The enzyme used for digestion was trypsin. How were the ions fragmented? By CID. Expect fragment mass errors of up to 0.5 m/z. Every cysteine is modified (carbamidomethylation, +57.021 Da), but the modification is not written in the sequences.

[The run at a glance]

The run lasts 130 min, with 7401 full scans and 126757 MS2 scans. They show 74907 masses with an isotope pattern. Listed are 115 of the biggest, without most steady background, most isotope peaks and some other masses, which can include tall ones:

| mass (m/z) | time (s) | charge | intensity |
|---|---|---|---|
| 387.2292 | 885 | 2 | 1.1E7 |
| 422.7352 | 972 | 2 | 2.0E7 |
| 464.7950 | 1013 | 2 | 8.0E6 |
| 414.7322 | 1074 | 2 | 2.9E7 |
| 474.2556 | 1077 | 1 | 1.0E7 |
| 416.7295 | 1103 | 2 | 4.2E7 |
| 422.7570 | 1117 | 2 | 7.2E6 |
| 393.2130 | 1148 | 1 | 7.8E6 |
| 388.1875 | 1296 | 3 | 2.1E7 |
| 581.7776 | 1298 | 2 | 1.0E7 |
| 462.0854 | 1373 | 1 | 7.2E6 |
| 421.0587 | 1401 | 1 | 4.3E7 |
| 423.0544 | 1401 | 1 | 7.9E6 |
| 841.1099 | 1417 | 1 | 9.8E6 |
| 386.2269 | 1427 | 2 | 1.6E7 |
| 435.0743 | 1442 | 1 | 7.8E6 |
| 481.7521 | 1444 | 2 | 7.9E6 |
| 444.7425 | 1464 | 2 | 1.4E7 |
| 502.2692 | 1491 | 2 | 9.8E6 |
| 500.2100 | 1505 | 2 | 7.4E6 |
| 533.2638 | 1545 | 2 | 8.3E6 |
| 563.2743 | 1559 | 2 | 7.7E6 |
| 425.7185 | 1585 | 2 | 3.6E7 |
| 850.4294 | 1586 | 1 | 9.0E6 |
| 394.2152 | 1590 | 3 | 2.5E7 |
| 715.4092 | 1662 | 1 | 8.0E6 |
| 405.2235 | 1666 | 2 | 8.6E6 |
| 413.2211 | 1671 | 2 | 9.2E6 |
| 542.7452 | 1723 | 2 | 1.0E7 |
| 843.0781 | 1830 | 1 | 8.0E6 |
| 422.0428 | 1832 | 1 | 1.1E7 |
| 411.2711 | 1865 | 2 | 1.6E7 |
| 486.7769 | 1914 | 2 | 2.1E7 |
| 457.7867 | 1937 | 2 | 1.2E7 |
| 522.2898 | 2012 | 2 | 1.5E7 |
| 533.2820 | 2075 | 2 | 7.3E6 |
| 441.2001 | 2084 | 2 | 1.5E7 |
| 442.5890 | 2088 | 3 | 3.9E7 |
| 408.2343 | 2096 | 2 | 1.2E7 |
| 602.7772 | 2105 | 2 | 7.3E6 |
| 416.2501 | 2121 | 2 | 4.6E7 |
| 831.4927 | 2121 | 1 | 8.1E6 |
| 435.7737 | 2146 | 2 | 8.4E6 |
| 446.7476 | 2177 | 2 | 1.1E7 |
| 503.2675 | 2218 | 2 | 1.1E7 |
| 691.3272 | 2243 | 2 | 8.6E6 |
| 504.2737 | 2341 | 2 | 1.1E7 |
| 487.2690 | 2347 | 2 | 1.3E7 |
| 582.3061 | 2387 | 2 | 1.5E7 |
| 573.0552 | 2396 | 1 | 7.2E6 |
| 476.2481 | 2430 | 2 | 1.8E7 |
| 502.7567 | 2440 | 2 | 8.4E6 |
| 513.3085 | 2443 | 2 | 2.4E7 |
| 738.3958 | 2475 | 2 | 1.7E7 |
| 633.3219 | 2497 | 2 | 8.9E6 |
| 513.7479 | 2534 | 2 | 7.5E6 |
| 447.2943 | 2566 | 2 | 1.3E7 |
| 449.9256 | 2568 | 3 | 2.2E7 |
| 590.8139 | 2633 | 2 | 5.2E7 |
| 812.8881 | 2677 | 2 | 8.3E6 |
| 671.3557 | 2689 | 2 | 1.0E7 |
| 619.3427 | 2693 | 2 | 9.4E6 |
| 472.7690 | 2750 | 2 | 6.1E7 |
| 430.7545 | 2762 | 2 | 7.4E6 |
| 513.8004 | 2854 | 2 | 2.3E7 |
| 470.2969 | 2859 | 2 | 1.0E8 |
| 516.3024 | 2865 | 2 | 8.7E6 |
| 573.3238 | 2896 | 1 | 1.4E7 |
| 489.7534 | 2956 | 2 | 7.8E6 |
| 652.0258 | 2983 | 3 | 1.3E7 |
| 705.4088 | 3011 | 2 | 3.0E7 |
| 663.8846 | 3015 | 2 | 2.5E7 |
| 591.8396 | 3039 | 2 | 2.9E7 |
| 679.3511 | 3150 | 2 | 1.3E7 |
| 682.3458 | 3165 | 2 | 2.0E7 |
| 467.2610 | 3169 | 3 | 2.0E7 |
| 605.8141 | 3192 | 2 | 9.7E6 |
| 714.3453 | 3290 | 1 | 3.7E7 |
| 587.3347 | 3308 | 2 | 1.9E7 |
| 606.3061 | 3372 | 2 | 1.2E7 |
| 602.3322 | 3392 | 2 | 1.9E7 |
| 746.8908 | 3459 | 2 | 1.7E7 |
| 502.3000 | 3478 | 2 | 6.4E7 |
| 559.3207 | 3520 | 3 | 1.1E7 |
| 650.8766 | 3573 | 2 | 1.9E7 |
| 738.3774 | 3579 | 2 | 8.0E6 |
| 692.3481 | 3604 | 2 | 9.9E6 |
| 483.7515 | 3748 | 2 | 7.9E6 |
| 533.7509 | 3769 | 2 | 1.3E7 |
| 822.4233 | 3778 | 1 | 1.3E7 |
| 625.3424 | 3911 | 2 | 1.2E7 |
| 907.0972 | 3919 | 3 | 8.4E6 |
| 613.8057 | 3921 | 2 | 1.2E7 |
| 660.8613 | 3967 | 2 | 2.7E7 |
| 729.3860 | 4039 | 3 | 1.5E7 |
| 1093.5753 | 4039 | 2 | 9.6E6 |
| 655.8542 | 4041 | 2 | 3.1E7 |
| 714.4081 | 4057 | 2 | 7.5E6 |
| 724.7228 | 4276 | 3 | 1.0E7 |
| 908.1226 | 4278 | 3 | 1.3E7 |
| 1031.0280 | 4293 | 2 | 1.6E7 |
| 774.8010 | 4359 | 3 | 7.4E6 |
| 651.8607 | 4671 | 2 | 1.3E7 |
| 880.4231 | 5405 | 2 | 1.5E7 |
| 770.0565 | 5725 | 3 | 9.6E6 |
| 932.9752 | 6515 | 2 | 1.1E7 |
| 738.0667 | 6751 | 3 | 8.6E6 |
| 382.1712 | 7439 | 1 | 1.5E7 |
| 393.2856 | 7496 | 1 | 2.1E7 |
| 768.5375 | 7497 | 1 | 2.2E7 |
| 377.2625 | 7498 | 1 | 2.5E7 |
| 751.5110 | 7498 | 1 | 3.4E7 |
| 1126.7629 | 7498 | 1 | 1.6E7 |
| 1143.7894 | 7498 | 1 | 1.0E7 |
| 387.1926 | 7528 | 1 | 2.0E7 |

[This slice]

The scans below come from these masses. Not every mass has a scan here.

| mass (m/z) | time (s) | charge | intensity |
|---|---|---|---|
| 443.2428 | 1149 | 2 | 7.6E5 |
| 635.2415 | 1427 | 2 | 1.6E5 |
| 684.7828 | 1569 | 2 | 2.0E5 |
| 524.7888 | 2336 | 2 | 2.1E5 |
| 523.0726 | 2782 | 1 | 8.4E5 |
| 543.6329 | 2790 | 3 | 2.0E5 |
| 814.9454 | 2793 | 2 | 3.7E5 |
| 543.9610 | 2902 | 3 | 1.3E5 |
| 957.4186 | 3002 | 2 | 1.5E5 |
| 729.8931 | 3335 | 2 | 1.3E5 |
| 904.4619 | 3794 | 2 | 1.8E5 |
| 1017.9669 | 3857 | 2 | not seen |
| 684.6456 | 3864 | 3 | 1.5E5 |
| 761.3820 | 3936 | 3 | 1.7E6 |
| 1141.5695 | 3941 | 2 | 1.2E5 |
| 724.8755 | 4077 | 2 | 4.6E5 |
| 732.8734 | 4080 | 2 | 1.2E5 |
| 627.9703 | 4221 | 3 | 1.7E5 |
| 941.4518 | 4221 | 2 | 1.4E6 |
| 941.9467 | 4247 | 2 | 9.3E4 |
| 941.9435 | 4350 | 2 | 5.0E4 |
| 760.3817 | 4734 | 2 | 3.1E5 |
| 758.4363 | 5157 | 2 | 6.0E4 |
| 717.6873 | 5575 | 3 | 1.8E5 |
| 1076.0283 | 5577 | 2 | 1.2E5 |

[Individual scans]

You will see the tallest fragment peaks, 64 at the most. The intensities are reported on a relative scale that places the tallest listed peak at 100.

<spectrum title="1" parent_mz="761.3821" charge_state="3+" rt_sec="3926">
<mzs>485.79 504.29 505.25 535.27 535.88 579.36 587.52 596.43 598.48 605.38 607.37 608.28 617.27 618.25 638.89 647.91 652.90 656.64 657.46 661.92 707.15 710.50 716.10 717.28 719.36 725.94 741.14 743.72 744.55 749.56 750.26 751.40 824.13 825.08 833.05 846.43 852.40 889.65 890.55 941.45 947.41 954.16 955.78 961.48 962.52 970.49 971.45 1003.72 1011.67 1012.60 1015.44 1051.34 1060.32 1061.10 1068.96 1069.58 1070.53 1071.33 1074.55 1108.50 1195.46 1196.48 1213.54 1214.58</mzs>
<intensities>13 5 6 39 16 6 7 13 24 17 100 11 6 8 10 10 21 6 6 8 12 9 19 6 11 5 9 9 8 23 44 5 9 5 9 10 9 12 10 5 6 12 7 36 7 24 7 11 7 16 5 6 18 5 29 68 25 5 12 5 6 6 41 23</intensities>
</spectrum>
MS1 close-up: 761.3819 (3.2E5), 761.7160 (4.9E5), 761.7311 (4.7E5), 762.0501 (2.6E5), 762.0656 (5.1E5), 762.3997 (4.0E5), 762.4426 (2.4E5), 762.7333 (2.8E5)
Best candidate: KGPAPYNLEVPTYSFLEDNK
Certainty: 0.90
Matched peaks: y4 505.25; y5 618.25; y7 852.40; y8 1015.44; y10 1213.54; y10²⁺ 607.37; b9 970.49; b9²⁺ 485.79; b10 1069.58; b10²⁺ 535.27; b13²⁺ 716.10; b15²⁺ 833.05; b16²⁺ 889.65; b17²⁺ 954.16; b18²⁺ 1011.67; b14-H2O²⁺ 750.26; b15-H2O²⁺ 824.13; b9 iso1 971.45; b10 iso1 1070.53; y10 iso1 1214.58

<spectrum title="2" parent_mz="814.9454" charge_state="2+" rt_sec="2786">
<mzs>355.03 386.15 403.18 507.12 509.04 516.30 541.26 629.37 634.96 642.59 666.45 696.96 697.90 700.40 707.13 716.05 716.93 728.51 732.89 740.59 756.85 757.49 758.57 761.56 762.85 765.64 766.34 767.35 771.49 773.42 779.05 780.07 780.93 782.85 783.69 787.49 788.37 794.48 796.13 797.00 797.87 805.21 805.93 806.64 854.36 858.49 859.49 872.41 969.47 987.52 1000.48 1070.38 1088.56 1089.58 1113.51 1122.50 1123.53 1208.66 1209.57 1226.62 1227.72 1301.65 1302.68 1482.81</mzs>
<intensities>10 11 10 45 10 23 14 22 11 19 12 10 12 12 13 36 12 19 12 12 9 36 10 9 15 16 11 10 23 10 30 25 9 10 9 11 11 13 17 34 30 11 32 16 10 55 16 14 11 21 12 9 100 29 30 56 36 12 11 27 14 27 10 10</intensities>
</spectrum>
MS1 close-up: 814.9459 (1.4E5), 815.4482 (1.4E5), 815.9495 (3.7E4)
Best candidate: VVEGGVTETGALLQQK
Certainty: 0.99
Matched peaks: y3 403.18; y4 516.30; y5 629.37; y6 700.40; y7 757.49; y8 858.49; y9 987.52; y10 1088.56; y13 1301.65; y14²⁺ 716.05; y15²⁺ 765.64; b6 541.26; b8 771.49; b9 872.41; b11 1000.48; b12 1113.51; b13 1226.62; b15 1482.81; y3-NH3 386.15; y9-H2O 969.47; b9-H2O 854.36; b13-H2O 1208.66; p-H2O²⁺ 805.93; y7 iso1 758.57; y8 iso1 859.49; y10 iso1 1089.58; b13-H2O iso1 1209.57; b13 iso1 1227.72; y13 iso1 1302.68

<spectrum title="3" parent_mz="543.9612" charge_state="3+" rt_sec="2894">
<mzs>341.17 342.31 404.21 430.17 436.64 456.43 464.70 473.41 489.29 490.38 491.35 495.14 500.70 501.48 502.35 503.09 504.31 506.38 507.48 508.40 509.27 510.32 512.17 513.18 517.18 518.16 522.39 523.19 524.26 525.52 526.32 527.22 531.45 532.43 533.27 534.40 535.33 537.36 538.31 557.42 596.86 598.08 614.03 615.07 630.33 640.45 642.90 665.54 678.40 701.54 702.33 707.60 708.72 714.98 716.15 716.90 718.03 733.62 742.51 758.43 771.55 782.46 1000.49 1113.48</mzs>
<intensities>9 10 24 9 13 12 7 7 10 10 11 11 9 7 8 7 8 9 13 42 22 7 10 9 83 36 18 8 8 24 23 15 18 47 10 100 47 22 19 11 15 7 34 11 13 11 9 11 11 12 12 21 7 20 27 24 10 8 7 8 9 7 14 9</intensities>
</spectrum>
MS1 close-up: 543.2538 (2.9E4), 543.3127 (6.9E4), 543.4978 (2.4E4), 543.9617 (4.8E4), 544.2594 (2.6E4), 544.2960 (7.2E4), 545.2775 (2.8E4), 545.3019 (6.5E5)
Best candidate: VVEGGVTETGALLEQK
Certainty: 0.85
Matched peaks: y3 404.21; y4 517.18; y5 630.33; y6 701.54; y7 758.43; y8²⁺ 430.17; y9²⁺ 495.14; b8 771.55; b9²⁺ 436.64; b11 1000.49; b11²⁺ 500.70; b12 1113.48; b12²⁺ 557.42; b13²⁺ 614.03; b14²⁺ 678.40; b15²⁺ 742.51; b10-H2O²⁺ 456.43; b15-H2O²⁺ 733.62; y4 iso1 518.16

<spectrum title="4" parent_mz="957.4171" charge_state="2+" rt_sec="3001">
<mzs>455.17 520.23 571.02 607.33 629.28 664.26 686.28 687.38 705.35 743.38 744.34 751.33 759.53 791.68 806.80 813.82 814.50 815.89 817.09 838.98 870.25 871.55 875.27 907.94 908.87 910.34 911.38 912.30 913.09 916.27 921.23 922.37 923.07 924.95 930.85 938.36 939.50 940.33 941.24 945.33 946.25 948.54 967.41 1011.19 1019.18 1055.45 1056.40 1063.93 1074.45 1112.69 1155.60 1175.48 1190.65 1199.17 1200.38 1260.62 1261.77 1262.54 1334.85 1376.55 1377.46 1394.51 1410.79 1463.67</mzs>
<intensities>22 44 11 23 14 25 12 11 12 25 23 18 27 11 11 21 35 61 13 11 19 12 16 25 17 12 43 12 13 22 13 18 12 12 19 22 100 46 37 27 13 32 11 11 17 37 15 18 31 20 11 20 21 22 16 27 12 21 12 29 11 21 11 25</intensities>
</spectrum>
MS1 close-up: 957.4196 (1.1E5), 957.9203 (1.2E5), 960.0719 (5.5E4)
Best candidate: SSLYSNSTYCSGSPFTR
Certainty: 0.99
Matched peaks: y4 520.23; y5 607.33; y6 664.26; y7 751.33; y8 911.38; y9 1074.45; y10 1175.48; y11 1262.54; y13 1463.67; y14²⁺ 813.82; b13 1394.51; y12 or b13-H2O 1376.55; p-H2O²⁺ 948.54; y8 iso1 912.30

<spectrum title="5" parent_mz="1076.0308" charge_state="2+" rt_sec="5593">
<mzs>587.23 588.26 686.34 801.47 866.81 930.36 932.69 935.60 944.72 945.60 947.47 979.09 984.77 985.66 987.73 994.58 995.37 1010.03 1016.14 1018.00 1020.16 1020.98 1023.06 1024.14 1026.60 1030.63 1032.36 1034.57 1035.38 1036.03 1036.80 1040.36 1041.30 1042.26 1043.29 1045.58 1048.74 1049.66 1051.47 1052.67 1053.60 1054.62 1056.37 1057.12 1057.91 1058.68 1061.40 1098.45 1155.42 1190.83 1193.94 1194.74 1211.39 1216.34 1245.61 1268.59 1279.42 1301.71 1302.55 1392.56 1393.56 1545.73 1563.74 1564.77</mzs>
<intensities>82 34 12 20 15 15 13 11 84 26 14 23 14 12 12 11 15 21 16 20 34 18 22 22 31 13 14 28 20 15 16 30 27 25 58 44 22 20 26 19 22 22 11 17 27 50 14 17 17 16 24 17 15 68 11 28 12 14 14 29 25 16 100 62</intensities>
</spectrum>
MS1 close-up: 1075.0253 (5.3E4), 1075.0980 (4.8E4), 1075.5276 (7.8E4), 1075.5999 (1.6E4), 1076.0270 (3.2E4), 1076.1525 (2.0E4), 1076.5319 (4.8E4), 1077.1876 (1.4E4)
Best candidate: VYPLDAVFDSLEDVPEDVK as its M+1 isotope
Certainty: 0.99
Matched peaks: y5 587.23; y6 686.34; y7 801.47; y8 930.36; y9 1043.29; y11 1245.61; y12 1392.56; y17²⁺ 944.72; b14 1563.74; b14-H2O or y14-NH3 1545.73; y12 iso1 1393.56; b14 iso1 1564.77

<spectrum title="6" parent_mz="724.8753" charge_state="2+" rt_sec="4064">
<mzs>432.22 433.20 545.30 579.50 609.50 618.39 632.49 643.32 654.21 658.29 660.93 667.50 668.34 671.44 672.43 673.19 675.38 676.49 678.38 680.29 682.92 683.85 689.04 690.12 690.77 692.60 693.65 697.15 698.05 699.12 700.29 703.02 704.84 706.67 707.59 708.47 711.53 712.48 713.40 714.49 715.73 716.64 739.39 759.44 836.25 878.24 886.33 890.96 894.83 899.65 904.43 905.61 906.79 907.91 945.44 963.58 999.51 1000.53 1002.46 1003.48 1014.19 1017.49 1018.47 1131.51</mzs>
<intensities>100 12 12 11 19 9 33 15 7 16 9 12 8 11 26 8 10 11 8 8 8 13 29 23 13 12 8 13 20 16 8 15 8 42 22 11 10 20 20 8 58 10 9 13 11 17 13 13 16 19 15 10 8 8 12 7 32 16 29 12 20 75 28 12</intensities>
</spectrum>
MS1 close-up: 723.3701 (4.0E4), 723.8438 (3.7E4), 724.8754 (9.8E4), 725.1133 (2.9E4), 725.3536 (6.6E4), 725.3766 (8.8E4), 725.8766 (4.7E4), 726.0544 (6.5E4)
Best candidate: FGLEGGETLIPGMK
Certainty: 0.99
Matched peaks: y4 432.22; y5 545.30; y6 658.29; y7 759.44; y9 945.44; y10 1002.46; y11 1131.51; b9 904.43; b10 1017.49; b9-H2O 886.33; b10-H2O 999.51; p-H2O²⁺ 715.73; y4 iso1 433.20; b9 iso1 905.61; b10-H2O iso1 1000.53; y10 iso1 1003.48; b10 iso1 1018.47

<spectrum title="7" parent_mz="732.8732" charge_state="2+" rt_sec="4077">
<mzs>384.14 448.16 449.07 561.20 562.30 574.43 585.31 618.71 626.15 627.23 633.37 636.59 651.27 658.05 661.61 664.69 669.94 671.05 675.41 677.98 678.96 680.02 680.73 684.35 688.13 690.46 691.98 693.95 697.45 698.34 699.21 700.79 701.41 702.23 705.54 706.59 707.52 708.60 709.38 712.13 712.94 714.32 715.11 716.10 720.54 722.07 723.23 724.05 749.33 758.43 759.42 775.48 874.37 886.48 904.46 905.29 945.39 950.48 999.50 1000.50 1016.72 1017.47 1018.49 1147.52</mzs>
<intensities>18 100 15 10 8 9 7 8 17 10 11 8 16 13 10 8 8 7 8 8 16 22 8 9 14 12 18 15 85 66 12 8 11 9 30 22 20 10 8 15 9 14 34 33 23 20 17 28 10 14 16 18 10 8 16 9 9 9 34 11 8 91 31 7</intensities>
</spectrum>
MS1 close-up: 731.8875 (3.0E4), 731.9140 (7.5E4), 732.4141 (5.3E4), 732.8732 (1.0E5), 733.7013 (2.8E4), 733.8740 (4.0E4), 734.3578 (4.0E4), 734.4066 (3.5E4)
Compared with scan 6, the neutral mass is about 16.00 Da heavier. Recurring here: scan 6's b10. Shifted by that mass: that scan's y4 to 448.16, y7 to 775.48, y10 to 1018.49, y11 to 1147.52.
Best candidate: FGLEGGETLIPGM[Oxidation]K
Certainty: 0.90
Matched peaks: y4 448.16; y7 775.48; y10 1018.49; y11 1147.52; y11²⁺ 574.43; b10 1017.47; y7-NH3 758.43; b10-H2O 999.50; b6 or y5 561.20; y8 or b9 904.46; p-H2O²⁺ 724.05; y4 iso1 449.07

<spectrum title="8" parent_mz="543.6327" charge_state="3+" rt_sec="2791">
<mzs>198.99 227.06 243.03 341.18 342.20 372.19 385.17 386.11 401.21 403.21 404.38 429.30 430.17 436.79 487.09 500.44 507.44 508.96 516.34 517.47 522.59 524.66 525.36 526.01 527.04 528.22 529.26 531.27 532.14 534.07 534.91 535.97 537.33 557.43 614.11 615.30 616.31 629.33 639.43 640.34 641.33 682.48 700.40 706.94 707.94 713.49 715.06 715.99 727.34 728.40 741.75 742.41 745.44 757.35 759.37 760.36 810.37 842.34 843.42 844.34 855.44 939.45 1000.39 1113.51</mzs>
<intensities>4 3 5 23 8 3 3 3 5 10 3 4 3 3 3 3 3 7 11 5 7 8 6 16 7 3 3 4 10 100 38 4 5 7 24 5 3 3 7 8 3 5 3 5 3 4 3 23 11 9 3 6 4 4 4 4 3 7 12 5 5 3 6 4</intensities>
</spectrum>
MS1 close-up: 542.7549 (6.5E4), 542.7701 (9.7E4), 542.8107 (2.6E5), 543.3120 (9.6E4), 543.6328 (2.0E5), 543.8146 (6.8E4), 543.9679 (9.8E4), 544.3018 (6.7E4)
Same neutral mass as scan 2, in a different charge state and at about the same time. Recurring here: that scan's b11, b12, y3, y4, y5, y6, y7 and y14²⁺.
Best candidate: VVEGGVTETGALLQQK
Certainty: 0.99
Matched peaks: y3 403.21; y4 516.34; y5 629.33; y6 700.40; y7 757.35; y14²⁺ 715.99; b2 198.99; b11 1000.39; b12 1113.51; b13²⁺ or y12-H2O²⁺ 614.11; y3 iso1 404.38

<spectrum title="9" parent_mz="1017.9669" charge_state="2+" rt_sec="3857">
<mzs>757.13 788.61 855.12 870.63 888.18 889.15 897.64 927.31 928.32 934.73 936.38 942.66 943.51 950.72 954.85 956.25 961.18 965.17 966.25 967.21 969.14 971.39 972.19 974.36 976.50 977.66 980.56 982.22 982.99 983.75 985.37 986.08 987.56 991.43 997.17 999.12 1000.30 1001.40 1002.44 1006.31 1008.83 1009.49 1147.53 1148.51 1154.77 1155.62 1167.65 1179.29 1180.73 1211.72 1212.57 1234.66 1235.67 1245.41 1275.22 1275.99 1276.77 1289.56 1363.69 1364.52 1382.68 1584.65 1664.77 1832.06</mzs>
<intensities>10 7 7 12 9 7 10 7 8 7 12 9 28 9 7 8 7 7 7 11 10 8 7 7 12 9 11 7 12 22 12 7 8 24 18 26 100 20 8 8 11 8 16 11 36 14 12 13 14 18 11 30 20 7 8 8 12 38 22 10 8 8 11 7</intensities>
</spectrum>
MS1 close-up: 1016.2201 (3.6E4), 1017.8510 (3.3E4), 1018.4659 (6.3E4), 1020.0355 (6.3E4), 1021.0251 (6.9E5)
Best candidate: YMTYLESFGPEEHYLR
Certainty: 0.99
Matched peaks: y7 943.51; y8 1000.30; y9 1147.53; y10 1234.66; y11 1363.69; y15²⁺ 936.38; b13 1584.65; p-H2O²⁺ 1008.83; y8 iso1 1001.40; y9 iso1 1148.51; y10 iso1 1235.67; y11 iso1 1364.52

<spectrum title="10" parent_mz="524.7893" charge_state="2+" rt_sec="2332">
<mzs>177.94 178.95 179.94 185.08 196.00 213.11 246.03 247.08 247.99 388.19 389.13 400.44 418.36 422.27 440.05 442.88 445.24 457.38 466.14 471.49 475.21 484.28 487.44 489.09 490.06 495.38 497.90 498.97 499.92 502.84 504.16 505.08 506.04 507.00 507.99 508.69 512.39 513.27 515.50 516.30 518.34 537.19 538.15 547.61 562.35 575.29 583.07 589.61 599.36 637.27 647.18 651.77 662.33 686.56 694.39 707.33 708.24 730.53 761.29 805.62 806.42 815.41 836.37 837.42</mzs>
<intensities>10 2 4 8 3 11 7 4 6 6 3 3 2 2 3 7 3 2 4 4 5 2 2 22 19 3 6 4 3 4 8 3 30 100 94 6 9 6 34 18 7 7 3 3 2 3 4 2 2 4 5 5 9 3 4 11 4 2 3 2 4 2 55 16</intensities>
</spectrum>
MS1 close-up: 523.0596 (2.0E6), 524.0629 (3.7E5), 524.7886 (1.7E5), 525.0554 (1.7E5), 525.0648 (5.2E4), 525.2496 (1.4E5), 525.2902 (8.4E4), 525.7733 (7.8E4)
Best candidate: VIEGLATMSK
Certainty: 0.75
Matched peaks: y4 466.14; y5 537.19; y7 707.33; y8 836.37; b2 213.11; b5 512.39; b8 815.41; a2 185.08; a5 484.28; p-H2O²⁺ 515.50; y5 iso1 538.15; y7 iso1 708.24; y8 iso1 837.42

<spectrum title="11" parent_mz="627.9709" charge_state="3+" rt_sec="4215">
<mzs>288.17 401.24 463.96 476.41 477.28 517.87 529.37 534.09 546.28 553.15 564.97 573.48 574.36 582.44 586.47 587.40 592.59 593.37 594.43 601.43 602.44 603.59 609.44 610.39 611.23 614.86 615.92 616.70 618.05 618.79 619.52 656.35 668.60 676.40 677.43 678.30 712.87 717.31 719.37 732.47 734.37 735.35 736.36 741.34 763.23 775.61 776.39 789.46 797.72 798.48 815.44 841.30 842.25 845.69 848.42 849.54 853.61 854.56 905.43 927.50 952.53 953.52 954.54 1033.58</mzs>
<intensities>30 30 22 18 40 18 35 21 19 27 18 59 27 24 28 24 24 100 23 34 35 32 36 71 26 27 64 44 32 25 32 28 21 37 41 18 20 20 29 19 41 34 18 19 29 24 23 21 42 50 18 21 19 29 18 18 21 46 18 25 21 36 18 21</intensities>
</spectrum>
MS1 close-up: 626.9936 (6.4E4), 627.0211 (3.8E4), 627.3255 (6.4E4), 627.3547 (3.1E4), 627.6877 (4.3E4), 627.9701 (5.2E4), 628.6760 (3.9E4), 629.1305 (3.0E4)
Best candidate: ENITNFEENDFQILR
Certainty: 0.90
Matched peaks: y2 288.17; y3 401.24; y4 529.37; y5 676.40; y7 905.43; y8²⁺ 517.87; y9²⁺ 582.44; y11²⁺ 712.87; b6 719.37; b7 848.42; b9²⁺ 546.28; b11²⁺ 677.43; b12²⁺ 741.34; b13²⁺ 797.72; b14²⁺ 854.56; b12-H2O²⁺ 732.47

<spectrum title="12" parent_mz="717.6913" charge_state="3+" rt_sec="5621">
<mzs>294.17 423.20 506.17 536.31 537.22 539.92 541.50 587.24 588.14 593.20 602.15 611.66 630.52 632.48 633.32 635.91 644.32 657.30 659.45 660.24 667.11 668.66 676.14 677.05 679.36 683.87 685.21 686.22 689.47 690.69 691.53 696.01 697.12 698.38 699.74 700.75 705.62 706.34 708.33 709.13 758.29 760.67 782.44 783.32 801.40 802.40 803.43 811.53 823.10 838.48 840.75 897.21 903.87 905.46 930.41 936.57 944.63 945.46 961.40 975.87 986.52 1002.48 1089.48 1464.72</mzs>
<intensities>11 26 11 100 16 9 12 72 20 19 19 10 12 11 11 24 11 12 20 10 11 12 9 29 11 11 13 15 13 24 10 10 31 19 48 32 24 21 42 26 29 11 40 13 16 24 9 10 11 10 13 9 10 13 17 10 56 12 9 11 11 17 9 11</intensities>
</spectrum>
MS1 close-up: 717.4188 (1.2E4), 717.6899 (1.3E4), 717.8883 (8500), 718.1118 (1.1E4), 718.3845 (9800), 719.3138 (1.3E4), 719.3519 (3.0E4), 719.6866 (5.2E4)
Best candidate: VYPLDAVFDSLEDVPEDVK as its M+1 isotope
Certainty: 0.99
Matched peaks: y5 587.24; y5²⁺ 294.17; y6 686.22; y7 801.40; y8 930.41; y12²⁺ 697.12; y17²⁺ 944.63; b6 659.45; b7 758.29; b8 905.46; b13 1464.72; b10-H2O 1089.48; b18²⁺ or b9-H2O 1002.48

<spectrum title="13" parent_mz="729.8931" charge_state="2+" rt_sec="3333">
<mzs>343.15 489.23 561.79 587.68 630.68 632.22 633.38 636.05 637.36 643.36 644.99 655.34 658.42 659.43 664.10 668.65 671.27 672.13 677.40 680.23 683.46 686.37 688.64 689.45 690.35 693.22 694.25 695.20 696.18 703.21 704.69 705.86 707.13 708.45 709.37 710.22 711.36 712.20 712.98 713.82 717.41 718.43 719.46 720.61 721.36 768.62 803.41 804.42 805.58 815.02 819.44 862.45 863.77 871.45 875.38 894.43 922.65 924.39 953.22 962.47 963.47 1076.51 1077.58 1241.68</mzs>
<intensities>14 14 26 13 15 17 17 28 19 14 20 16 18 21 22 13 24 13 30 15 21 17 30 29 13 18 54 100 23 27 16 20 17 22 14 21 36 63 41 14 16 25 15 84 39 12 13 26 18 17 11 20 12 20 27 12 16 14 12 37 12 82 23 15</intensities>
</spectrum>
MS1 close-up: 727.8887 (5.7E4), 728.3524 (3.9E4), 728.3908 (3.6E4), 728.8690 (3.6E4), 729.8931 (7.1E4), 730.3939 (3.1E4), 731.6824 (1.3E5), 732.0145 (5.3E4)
Best candidate: LGLVNSADSIVGDAK
Certainty: 0.99
Matched peaks: y5 489.23; y8 804.42; y9 875.38; y10 962.47; y11 1076.51; y13²⁺ 644.99; b7 655.34; b13 1241.68; b7-H2O 637.36; p-H2O²⁺ 720.61; y10 iso1 963.47; y11 iso1 1077.58

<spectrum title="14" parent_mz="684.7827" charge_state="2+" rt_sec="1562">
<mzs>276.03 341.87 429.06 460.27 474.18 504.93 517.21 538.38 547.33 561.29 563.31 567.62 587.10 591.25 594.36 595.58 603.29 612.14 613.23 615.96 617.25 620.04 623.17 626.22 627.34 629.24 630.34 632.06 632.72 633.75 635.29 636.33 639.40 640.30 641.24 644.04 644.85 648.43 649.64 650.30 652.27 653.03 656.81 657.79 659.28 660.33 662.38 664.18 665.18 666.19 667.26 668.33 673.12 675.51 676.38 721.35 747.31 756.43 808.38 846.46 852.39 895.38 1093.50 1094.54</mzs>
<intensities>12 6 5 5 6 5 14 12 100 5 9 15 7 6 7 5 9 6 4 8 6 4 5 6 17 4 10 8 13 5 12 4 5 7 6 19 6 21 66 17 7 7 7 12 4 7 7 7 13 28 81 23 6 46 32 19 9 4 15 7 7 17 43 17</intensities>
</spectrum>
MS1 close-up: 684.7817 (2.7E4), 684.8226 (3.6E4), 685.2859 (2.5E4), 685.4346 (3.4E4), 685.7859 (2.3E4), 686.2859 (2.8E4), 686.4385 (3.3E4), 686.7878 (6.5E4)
Best candidate: DCPTSSGFGGGGGGR
Certainty: 0.99
Matched peaks: y6 460.27; y7 517.21; y9 721.35; y10 808.38; y11 895.38; y13 1093.50; y13²⁺ 547.33; y14²⁺ 627.34; b2 276.03; b4 474.18; b5 561.29; b8 852.39; y13-H2O²⁺ 538.38; b6-H2O 630.34; p-H2O²⁺ 675.51; y13 iso1 1094.54

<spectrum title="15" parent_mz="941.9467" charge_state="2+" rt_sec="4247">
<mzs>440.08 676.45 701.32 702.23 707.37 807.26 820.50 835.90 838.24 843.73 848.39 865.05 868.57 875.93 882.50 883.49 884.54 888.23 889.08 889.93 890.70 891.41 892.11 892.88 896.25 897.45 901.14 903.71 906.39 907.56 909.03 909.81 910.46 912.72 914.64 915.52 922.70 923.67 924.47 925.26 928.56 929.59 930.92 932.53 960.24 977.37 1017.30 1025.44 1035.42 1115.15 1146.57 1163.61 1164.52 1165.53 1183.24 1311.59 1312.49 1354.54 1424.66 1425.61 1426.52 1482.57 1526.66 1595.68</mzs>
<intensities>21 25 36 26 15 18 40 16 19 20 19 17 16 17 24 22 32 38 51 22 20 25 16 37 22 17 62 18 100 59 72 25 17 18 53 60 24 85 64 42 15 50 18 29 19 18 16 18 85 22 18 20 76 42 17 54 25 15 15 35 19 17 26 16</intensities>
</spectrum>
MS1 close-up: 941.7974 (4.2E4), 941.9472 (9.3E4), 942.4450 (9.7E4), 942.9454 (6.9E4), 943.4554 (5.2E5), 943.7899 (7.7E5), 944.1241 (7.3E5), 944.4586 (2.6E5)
Best candidate: ENITNFEEN[Deamidated]DFQILR
Certainty: 0.95
Matched peaks: y5 676.45; y7 906.39; y8 1035.42; y9 1164.52; y10 1311.59; y11 1425.61; y12 1526.66; y13²⁺ 820.50; b7 848.39; b8 977.37; b11 1354.54; b12 1482.57; b13 1595.68; y14-H2O²⁺ 868.57; b4-H2O 440.08; b6-H2O 701.32; y7 iso1 907.56; y9 iso1 1165.53; y10 iso1 1312.49; y11 iso1 1426.52

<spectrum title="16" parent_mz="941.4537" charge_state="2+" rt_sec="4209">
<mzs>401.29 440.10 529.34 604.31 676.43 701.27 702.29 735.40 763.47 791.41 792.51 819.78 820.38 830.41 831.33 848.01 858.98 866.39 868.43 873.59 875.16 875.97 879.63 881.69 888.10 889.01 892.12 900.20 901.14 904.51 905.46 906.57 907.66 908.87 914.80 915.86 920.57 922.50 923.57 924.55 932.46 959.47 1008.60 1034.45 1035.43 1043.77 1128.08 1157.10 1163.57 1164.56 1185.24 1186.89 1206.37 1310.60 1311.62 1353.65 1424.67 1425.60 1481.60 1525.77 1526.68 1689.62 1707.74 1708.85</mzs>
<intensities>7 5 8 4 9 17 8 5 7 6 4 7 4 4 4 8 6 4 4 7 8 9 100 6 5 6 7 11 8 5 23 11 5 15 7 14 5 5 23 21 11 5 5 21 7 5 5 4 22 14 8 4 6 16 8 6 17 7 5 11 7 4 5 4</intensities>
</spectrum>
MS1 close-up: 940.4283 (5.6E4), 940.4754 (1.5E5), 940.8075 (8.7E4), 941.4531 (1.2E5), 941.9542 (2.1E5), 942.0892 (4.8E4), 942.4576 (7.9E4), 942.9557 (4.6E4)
Same neutral mass as scan 11, in a different charge state and at about the same time. The peaks in common include scan 11's y3, y4, y5 and y7.
Best candidate: ENITNFEENDFQILR
Certainty: 0.99
Matched peaks: y3 401.29; y4 529.34; y5 676.43; y6 791.41; y7 905.46; y8 1034.45; y9 1163.57; y10 1310.60; y11 1424.67; y12 1525.77; y12²⁺ 763.47; b10 1206.37; b11 1353.65; b12 1481.60; b14 1707.74; b6-H2O 701.27; b7-H2O 830.41; b8-H2O 959.47; p-H2O²⁺ 932.46; y6 iso1 792.51; y7 iso1 906.57; y8 iso1 1035.43; y9 iso1 1164.56; y10 iso1 1311.62; y11 iso1 1425.60; y12 iso1 1526.68; b14 iso1 1708.85

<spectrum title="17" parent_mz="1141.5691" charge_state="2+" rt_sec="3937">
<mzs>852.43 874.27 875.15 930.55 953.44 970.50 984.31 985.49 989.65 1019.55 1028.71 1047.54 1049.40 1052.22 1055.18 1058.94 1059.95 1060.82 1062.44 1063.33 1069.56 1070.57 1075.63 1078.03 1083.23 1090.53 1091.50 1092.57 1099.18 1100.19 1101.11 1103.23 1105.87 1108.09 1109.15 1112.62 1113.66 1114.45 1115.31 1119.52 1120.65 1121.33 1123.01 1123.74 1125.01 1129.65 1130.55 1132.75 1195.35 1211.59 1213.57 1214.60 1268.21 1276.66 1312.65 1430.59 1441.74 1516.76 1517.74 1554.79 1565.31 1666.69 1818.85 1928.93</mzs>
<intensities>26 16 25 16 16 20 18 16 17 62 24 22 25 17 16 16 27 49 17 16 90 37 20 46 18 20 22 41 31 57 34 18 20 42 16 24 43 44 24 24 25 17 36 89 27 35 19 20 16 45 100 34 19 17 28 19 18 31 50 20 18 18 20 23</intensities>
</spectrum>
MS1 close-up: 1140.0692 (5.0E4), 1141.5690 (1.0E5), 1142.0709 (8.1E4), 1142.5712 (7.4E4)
The same neutral mass as scan 1, at another charge and at about the same time. Shared peaks include that scan's b9, b10, y7 and y10.
Best candidate: KGPAPYNLEVPTYSFLEDNK
Certainty: 0.90
Matched peaks: y7 852.43; y10 1213.57; y11 1312.65; y12 1441.74; y13 1554.79; y16 1928.93; b9 970.50; b10 1069.56; b13 1430.59; b14 1517.74; b9-NH3 953.44; p-H2O²⁺ 1132.75; b10 iso1 1070.57; y10 iso1 1214.60

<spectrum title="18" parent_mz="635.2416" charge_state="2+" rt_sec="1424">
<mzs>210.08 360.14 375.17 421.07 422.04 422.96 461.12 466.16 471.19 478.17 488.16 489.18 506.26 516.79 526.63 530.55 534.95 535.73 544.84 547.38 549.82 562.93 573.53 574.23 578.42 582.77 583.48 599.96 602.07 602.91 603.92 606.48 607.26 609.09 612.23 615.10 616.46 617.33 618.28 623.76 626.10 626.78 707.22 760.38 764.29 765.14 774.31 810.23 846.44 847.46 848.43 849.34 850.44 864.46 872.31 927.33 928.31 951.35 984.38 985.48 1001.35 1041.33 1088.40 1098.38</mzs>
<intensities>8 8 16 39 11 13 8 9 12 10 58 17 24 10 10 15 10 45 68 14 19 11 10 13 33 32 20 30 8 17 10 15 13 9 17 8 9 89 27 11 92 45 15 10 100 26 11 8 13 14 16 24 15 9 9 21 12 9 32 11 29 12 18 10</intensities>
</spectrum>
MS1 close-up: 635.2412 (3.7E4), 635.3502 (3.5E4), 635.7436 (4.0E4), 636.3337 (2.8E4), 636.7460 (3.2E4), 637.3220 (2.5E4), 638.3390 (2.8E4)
Best candidate: GGGGGGYGGDHESY
Certainty: 0.99
Matched peaks: y6 707.22; y7 764.29; y8 927.33; y9 984.38; y10 1041.33; y11 1098.38; y11²⁺ 549.82; y12²⁺ 578.42; b7 506.26; b11 872.31; b12 1001.35; b13 1088.40; b13²⁺ 544.84; b7-H2O 488.16; a7 478.17; p-H2O²⁺ 626.10; b7-H2O iso1 489.18; y7 iso1 765.14; y8 iso1 928.31; y9 iso1 985.48

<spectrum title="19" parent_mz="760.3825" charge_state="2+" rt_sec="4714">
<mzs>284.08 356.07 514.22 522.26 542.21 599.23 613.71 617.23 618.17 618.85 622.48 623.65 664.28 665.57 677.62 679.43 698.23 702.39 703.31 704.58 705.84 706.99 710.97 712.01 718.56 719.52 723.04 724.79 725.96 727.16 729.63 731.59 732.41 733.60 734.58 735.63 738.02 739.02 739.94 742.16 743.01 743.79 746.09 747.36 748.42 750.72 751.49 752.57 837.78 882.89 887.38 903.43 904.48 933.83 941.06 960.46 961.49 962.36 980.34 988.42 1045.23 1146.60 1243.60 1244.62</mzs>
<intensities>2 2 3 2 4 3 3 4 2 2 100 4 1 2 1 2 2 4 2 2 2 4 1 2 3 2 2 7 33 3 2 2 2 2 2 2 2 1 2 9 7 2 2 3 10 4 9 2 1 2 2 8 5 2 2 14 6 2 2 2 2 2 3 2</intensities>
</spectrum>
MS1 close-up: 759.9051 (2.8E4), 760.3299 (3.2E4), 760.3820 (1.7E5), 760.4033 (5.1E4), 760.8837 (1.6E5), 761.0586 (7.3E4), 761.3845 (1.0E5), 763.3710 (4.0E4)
Best candidate: EFPWGPNGLFEVK
Certainty: 0.90
Matched peaks: y8 903.43; y9 960.46; y10 1146.60; y11 1243.60; y11²⁺ 622.48; b4-H2O 542.21; b5-H2O 599.23; b9-H2O 980.34; p-H2O²⁺ 751.49; y8 iso1 904.48; y9 iso1 961.49; y11 iso1 1244.62

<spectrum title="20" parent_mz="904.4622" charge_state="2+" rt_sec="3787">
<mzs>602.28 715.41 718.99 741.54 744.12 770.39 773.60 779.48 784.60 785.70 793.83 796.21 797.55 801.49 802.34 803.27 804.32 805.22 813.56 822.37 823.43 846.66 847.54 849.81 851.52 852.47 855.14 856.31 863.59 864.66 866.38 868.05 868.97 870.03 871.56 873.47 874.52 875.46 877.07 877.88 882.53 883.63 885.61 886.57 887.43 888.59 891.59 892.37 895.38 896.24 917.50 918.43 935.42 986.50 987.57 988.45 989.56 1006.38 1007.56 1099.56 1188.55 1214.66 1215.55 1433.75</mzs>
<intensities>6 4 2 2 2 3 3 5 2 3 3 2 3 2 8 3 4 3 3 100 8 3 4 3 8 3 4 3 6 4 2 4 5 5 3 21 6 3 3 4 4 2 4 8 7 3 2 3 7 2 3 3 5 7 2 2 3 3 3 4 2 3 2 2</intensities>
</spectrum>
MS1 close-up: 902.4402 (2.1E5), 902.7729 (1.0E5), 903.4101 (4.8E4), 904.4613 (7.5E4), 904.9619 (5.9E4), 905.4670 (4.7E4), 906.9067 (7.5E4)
Best candidate: SYTNQDLIASLNLNNK
Certainty: 0.99
Matched peaks: y5 602.28; y6 715.41; y7 802.34; y8 873.47; y9 986.50; y10 1099.56; y11 1214.66; b7 822.37; b8 935.42; b9 1006.38; b13 1433.75; b7-H2O 804.32; b8-H2O 917.50; b8-NH3 918.43; b9-H2O 988.45; b11-H2O 1188.55; y7 iso1 803.27; b7 iso1 823.43; y8 iso1 874.52; y9 iso1 987.57; y11 iso1 1215.55

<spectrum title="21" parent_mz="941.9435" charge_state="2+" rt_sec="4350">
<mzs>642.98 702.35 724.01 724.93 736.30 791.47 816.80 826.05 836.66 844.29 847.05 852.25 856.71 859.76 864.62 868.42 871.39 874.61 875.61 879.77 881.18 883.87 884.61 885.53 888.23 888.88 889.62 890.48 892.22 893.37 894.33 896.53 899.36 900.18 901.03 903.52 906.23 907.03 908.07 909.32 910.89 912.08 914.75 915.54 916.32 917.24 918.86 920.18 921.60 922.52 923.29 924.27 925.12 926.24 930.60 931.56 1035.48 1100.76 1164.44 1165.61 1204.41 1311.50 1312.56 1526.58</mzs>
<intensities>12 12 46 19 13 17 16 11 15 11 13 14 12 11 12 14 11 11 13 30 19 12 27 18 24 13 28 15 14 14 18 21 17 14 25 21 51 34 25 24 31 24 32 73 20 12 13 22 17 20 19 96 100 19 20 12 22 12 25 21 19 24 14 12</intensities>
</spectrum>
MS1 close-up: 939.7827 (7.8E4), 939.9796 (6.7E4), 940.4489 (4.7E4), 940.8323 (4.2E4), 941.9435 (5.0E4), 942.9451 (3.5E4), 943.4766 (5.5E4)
The same precursor as scan 15, but 2 min later. Recurring here: scan 15's y7, y8, y9, y10 and y12.
Best candidate: ENITNFEEN[Deamidated]DFQILR
Certainty: 0.80
Matched peaks: y6 791.47; y7 906.23; y8 1035.48; y9 1164.44; y10 1311.50; y12 1526.58; b6-NH3 702.35; y7 iso1 907.03; y9 iso1 1165.61; y10 iso1 1312.56

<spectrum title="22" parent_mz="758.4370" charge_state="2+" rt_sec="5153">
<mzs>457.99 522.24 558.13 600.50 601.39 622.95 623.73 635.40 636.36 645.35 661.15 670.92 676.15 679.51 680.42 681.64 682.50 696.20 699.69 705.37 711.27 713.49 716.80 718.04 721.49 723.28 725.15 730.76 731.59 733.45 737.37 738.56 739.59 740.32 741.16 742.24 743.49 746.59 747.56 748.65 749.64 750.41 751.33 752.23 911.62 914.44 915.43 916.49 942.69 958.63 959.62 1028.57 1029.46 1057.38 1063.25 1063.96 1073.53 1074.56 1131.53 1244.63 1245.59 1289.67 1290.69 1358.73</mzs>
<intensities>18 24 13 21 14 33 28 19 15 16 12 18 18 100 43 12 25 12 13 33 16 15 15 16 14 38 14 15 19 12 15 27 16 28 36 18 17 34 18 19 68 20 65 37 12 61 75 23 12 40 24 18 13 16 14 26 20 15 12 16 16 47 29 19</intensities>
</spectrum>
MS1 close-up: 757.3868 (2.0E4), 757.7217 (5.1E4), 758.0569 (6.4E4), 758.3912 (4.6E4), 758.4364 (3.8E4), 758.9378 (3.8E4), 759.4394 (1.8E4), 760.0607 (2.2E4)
Best candidate: LLSEDPLLIDFLK
Certainty: 0.40
Could also be: ILSEDPLLIDFLK (0.40)
Leucine and isoleucine cannot be told apart here.
Matched peaks (top candidate): y4 522.24; y5 635.40; y8 958.63; y9 1073.53; y11 1289.67; y11²⁺ 645.35; b5 558.13; p-H2O²⁺ 749.64; y8 iso1 959.62; y9 iso1 1074.56; y11 iso1 1290.69

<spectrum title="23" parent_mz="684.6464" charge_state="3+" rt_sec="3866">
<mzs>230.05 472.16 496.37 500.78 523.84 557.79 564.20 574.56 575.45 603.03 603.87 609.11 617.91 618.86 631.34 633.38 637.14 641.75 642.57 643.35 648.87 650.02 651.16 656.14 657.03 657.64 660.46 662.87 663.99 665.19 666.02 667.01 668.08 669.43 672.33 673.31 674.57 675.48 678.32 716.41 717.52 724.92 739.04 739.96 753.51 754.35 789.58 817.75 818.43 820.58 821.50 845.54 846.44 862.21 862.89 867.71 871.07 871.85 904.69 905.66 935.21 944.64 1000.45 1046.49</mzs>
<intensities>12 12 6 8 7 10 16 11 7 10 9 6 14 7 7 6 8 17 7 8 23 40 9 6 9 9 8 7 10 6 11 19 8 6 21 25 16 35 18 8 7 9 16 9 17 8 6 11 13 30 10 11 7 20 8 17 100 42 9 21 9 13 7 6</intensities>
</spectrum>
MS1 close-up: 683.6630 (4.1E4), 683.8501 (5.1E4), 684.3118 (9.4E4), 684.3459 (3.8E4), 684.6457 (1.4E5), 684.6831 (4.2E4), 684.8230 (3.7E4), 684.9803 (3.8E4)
Best candidate: YM[Oxidation]TYLESFGPEEHYLR as its M+1 isotope
Certainty: 0.99
Matched peaks: y8 1000.45; y8²⁺ 500.78; y9²⁺ 574.56; y10²⁺ 617.91; y12²⁺ 739.04; y13²⁺ 820.58; y14²⁺ 871.07; y15²⁺ 944.64; p-H2O³⁺ 678.32

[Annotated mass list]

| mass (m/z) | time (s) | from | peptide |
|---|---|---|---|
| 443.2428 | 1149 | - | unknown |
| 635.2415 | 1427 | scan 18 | GGGGGGYGGDHESY |
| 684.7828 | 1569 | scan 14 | DCPTSSGFGGGGGGR |
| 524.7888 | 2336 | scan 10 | VIEGLATMSK (uncertain) |
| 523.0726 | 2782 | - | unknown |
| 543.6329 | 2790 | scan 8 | VVEGGVTETGALLQQK |
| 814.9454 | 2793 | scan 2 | VVEGGVTETGALLQQK |
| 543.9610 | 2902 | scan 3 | VVEGGVTETGALLEQK |
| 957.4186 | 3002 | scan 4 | SSLYSNSTYCSGSPFTR |
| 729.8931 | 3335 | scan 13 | LGLVNSADSIVGDAK |
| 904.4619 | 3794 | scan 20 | SYTNQDLIASLNLNNK |
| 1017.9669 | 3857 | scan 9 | YMTYLESFGPEEHYLR |
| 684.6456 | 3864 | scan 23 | YM[Oxidation]TYLESFGPEEHYLR as its M+1 isotope |
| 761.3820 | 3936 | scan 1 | KGPAPYNLEVPTYSFLEDNK |
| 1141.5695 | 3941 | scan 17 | KGPAPYNLEVPTYSFLEDNK |
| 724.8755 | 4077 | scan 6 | FGLEGGETLIPGMK |
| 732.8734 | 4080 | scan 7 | FGLEGGETLIPGM[Oxidation]K |
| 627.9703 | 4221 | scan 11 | ENITNFEENDFQILR |
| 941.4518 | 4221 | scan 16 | ENITNFEENDFQILR |
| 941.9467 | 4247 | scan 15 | ENITNFEEN[Deamidated]DFQILR |
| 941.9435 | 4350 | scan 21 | ENITNFEEN[Deamidated]DFQILR (uncertain) |
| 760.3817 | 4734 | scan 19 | EFPWGPNGLFEVK |
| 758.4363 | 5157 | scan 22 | LLSEDPLLIDFLK (I or L uncertain) |
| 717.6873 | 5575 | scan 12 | VYPLDAVFDSLEDVPEDVK as its M+1 isotope |
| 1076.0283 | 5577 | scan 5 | VYPLDAVFDSLEDVPEDVK as its M+1 isotope |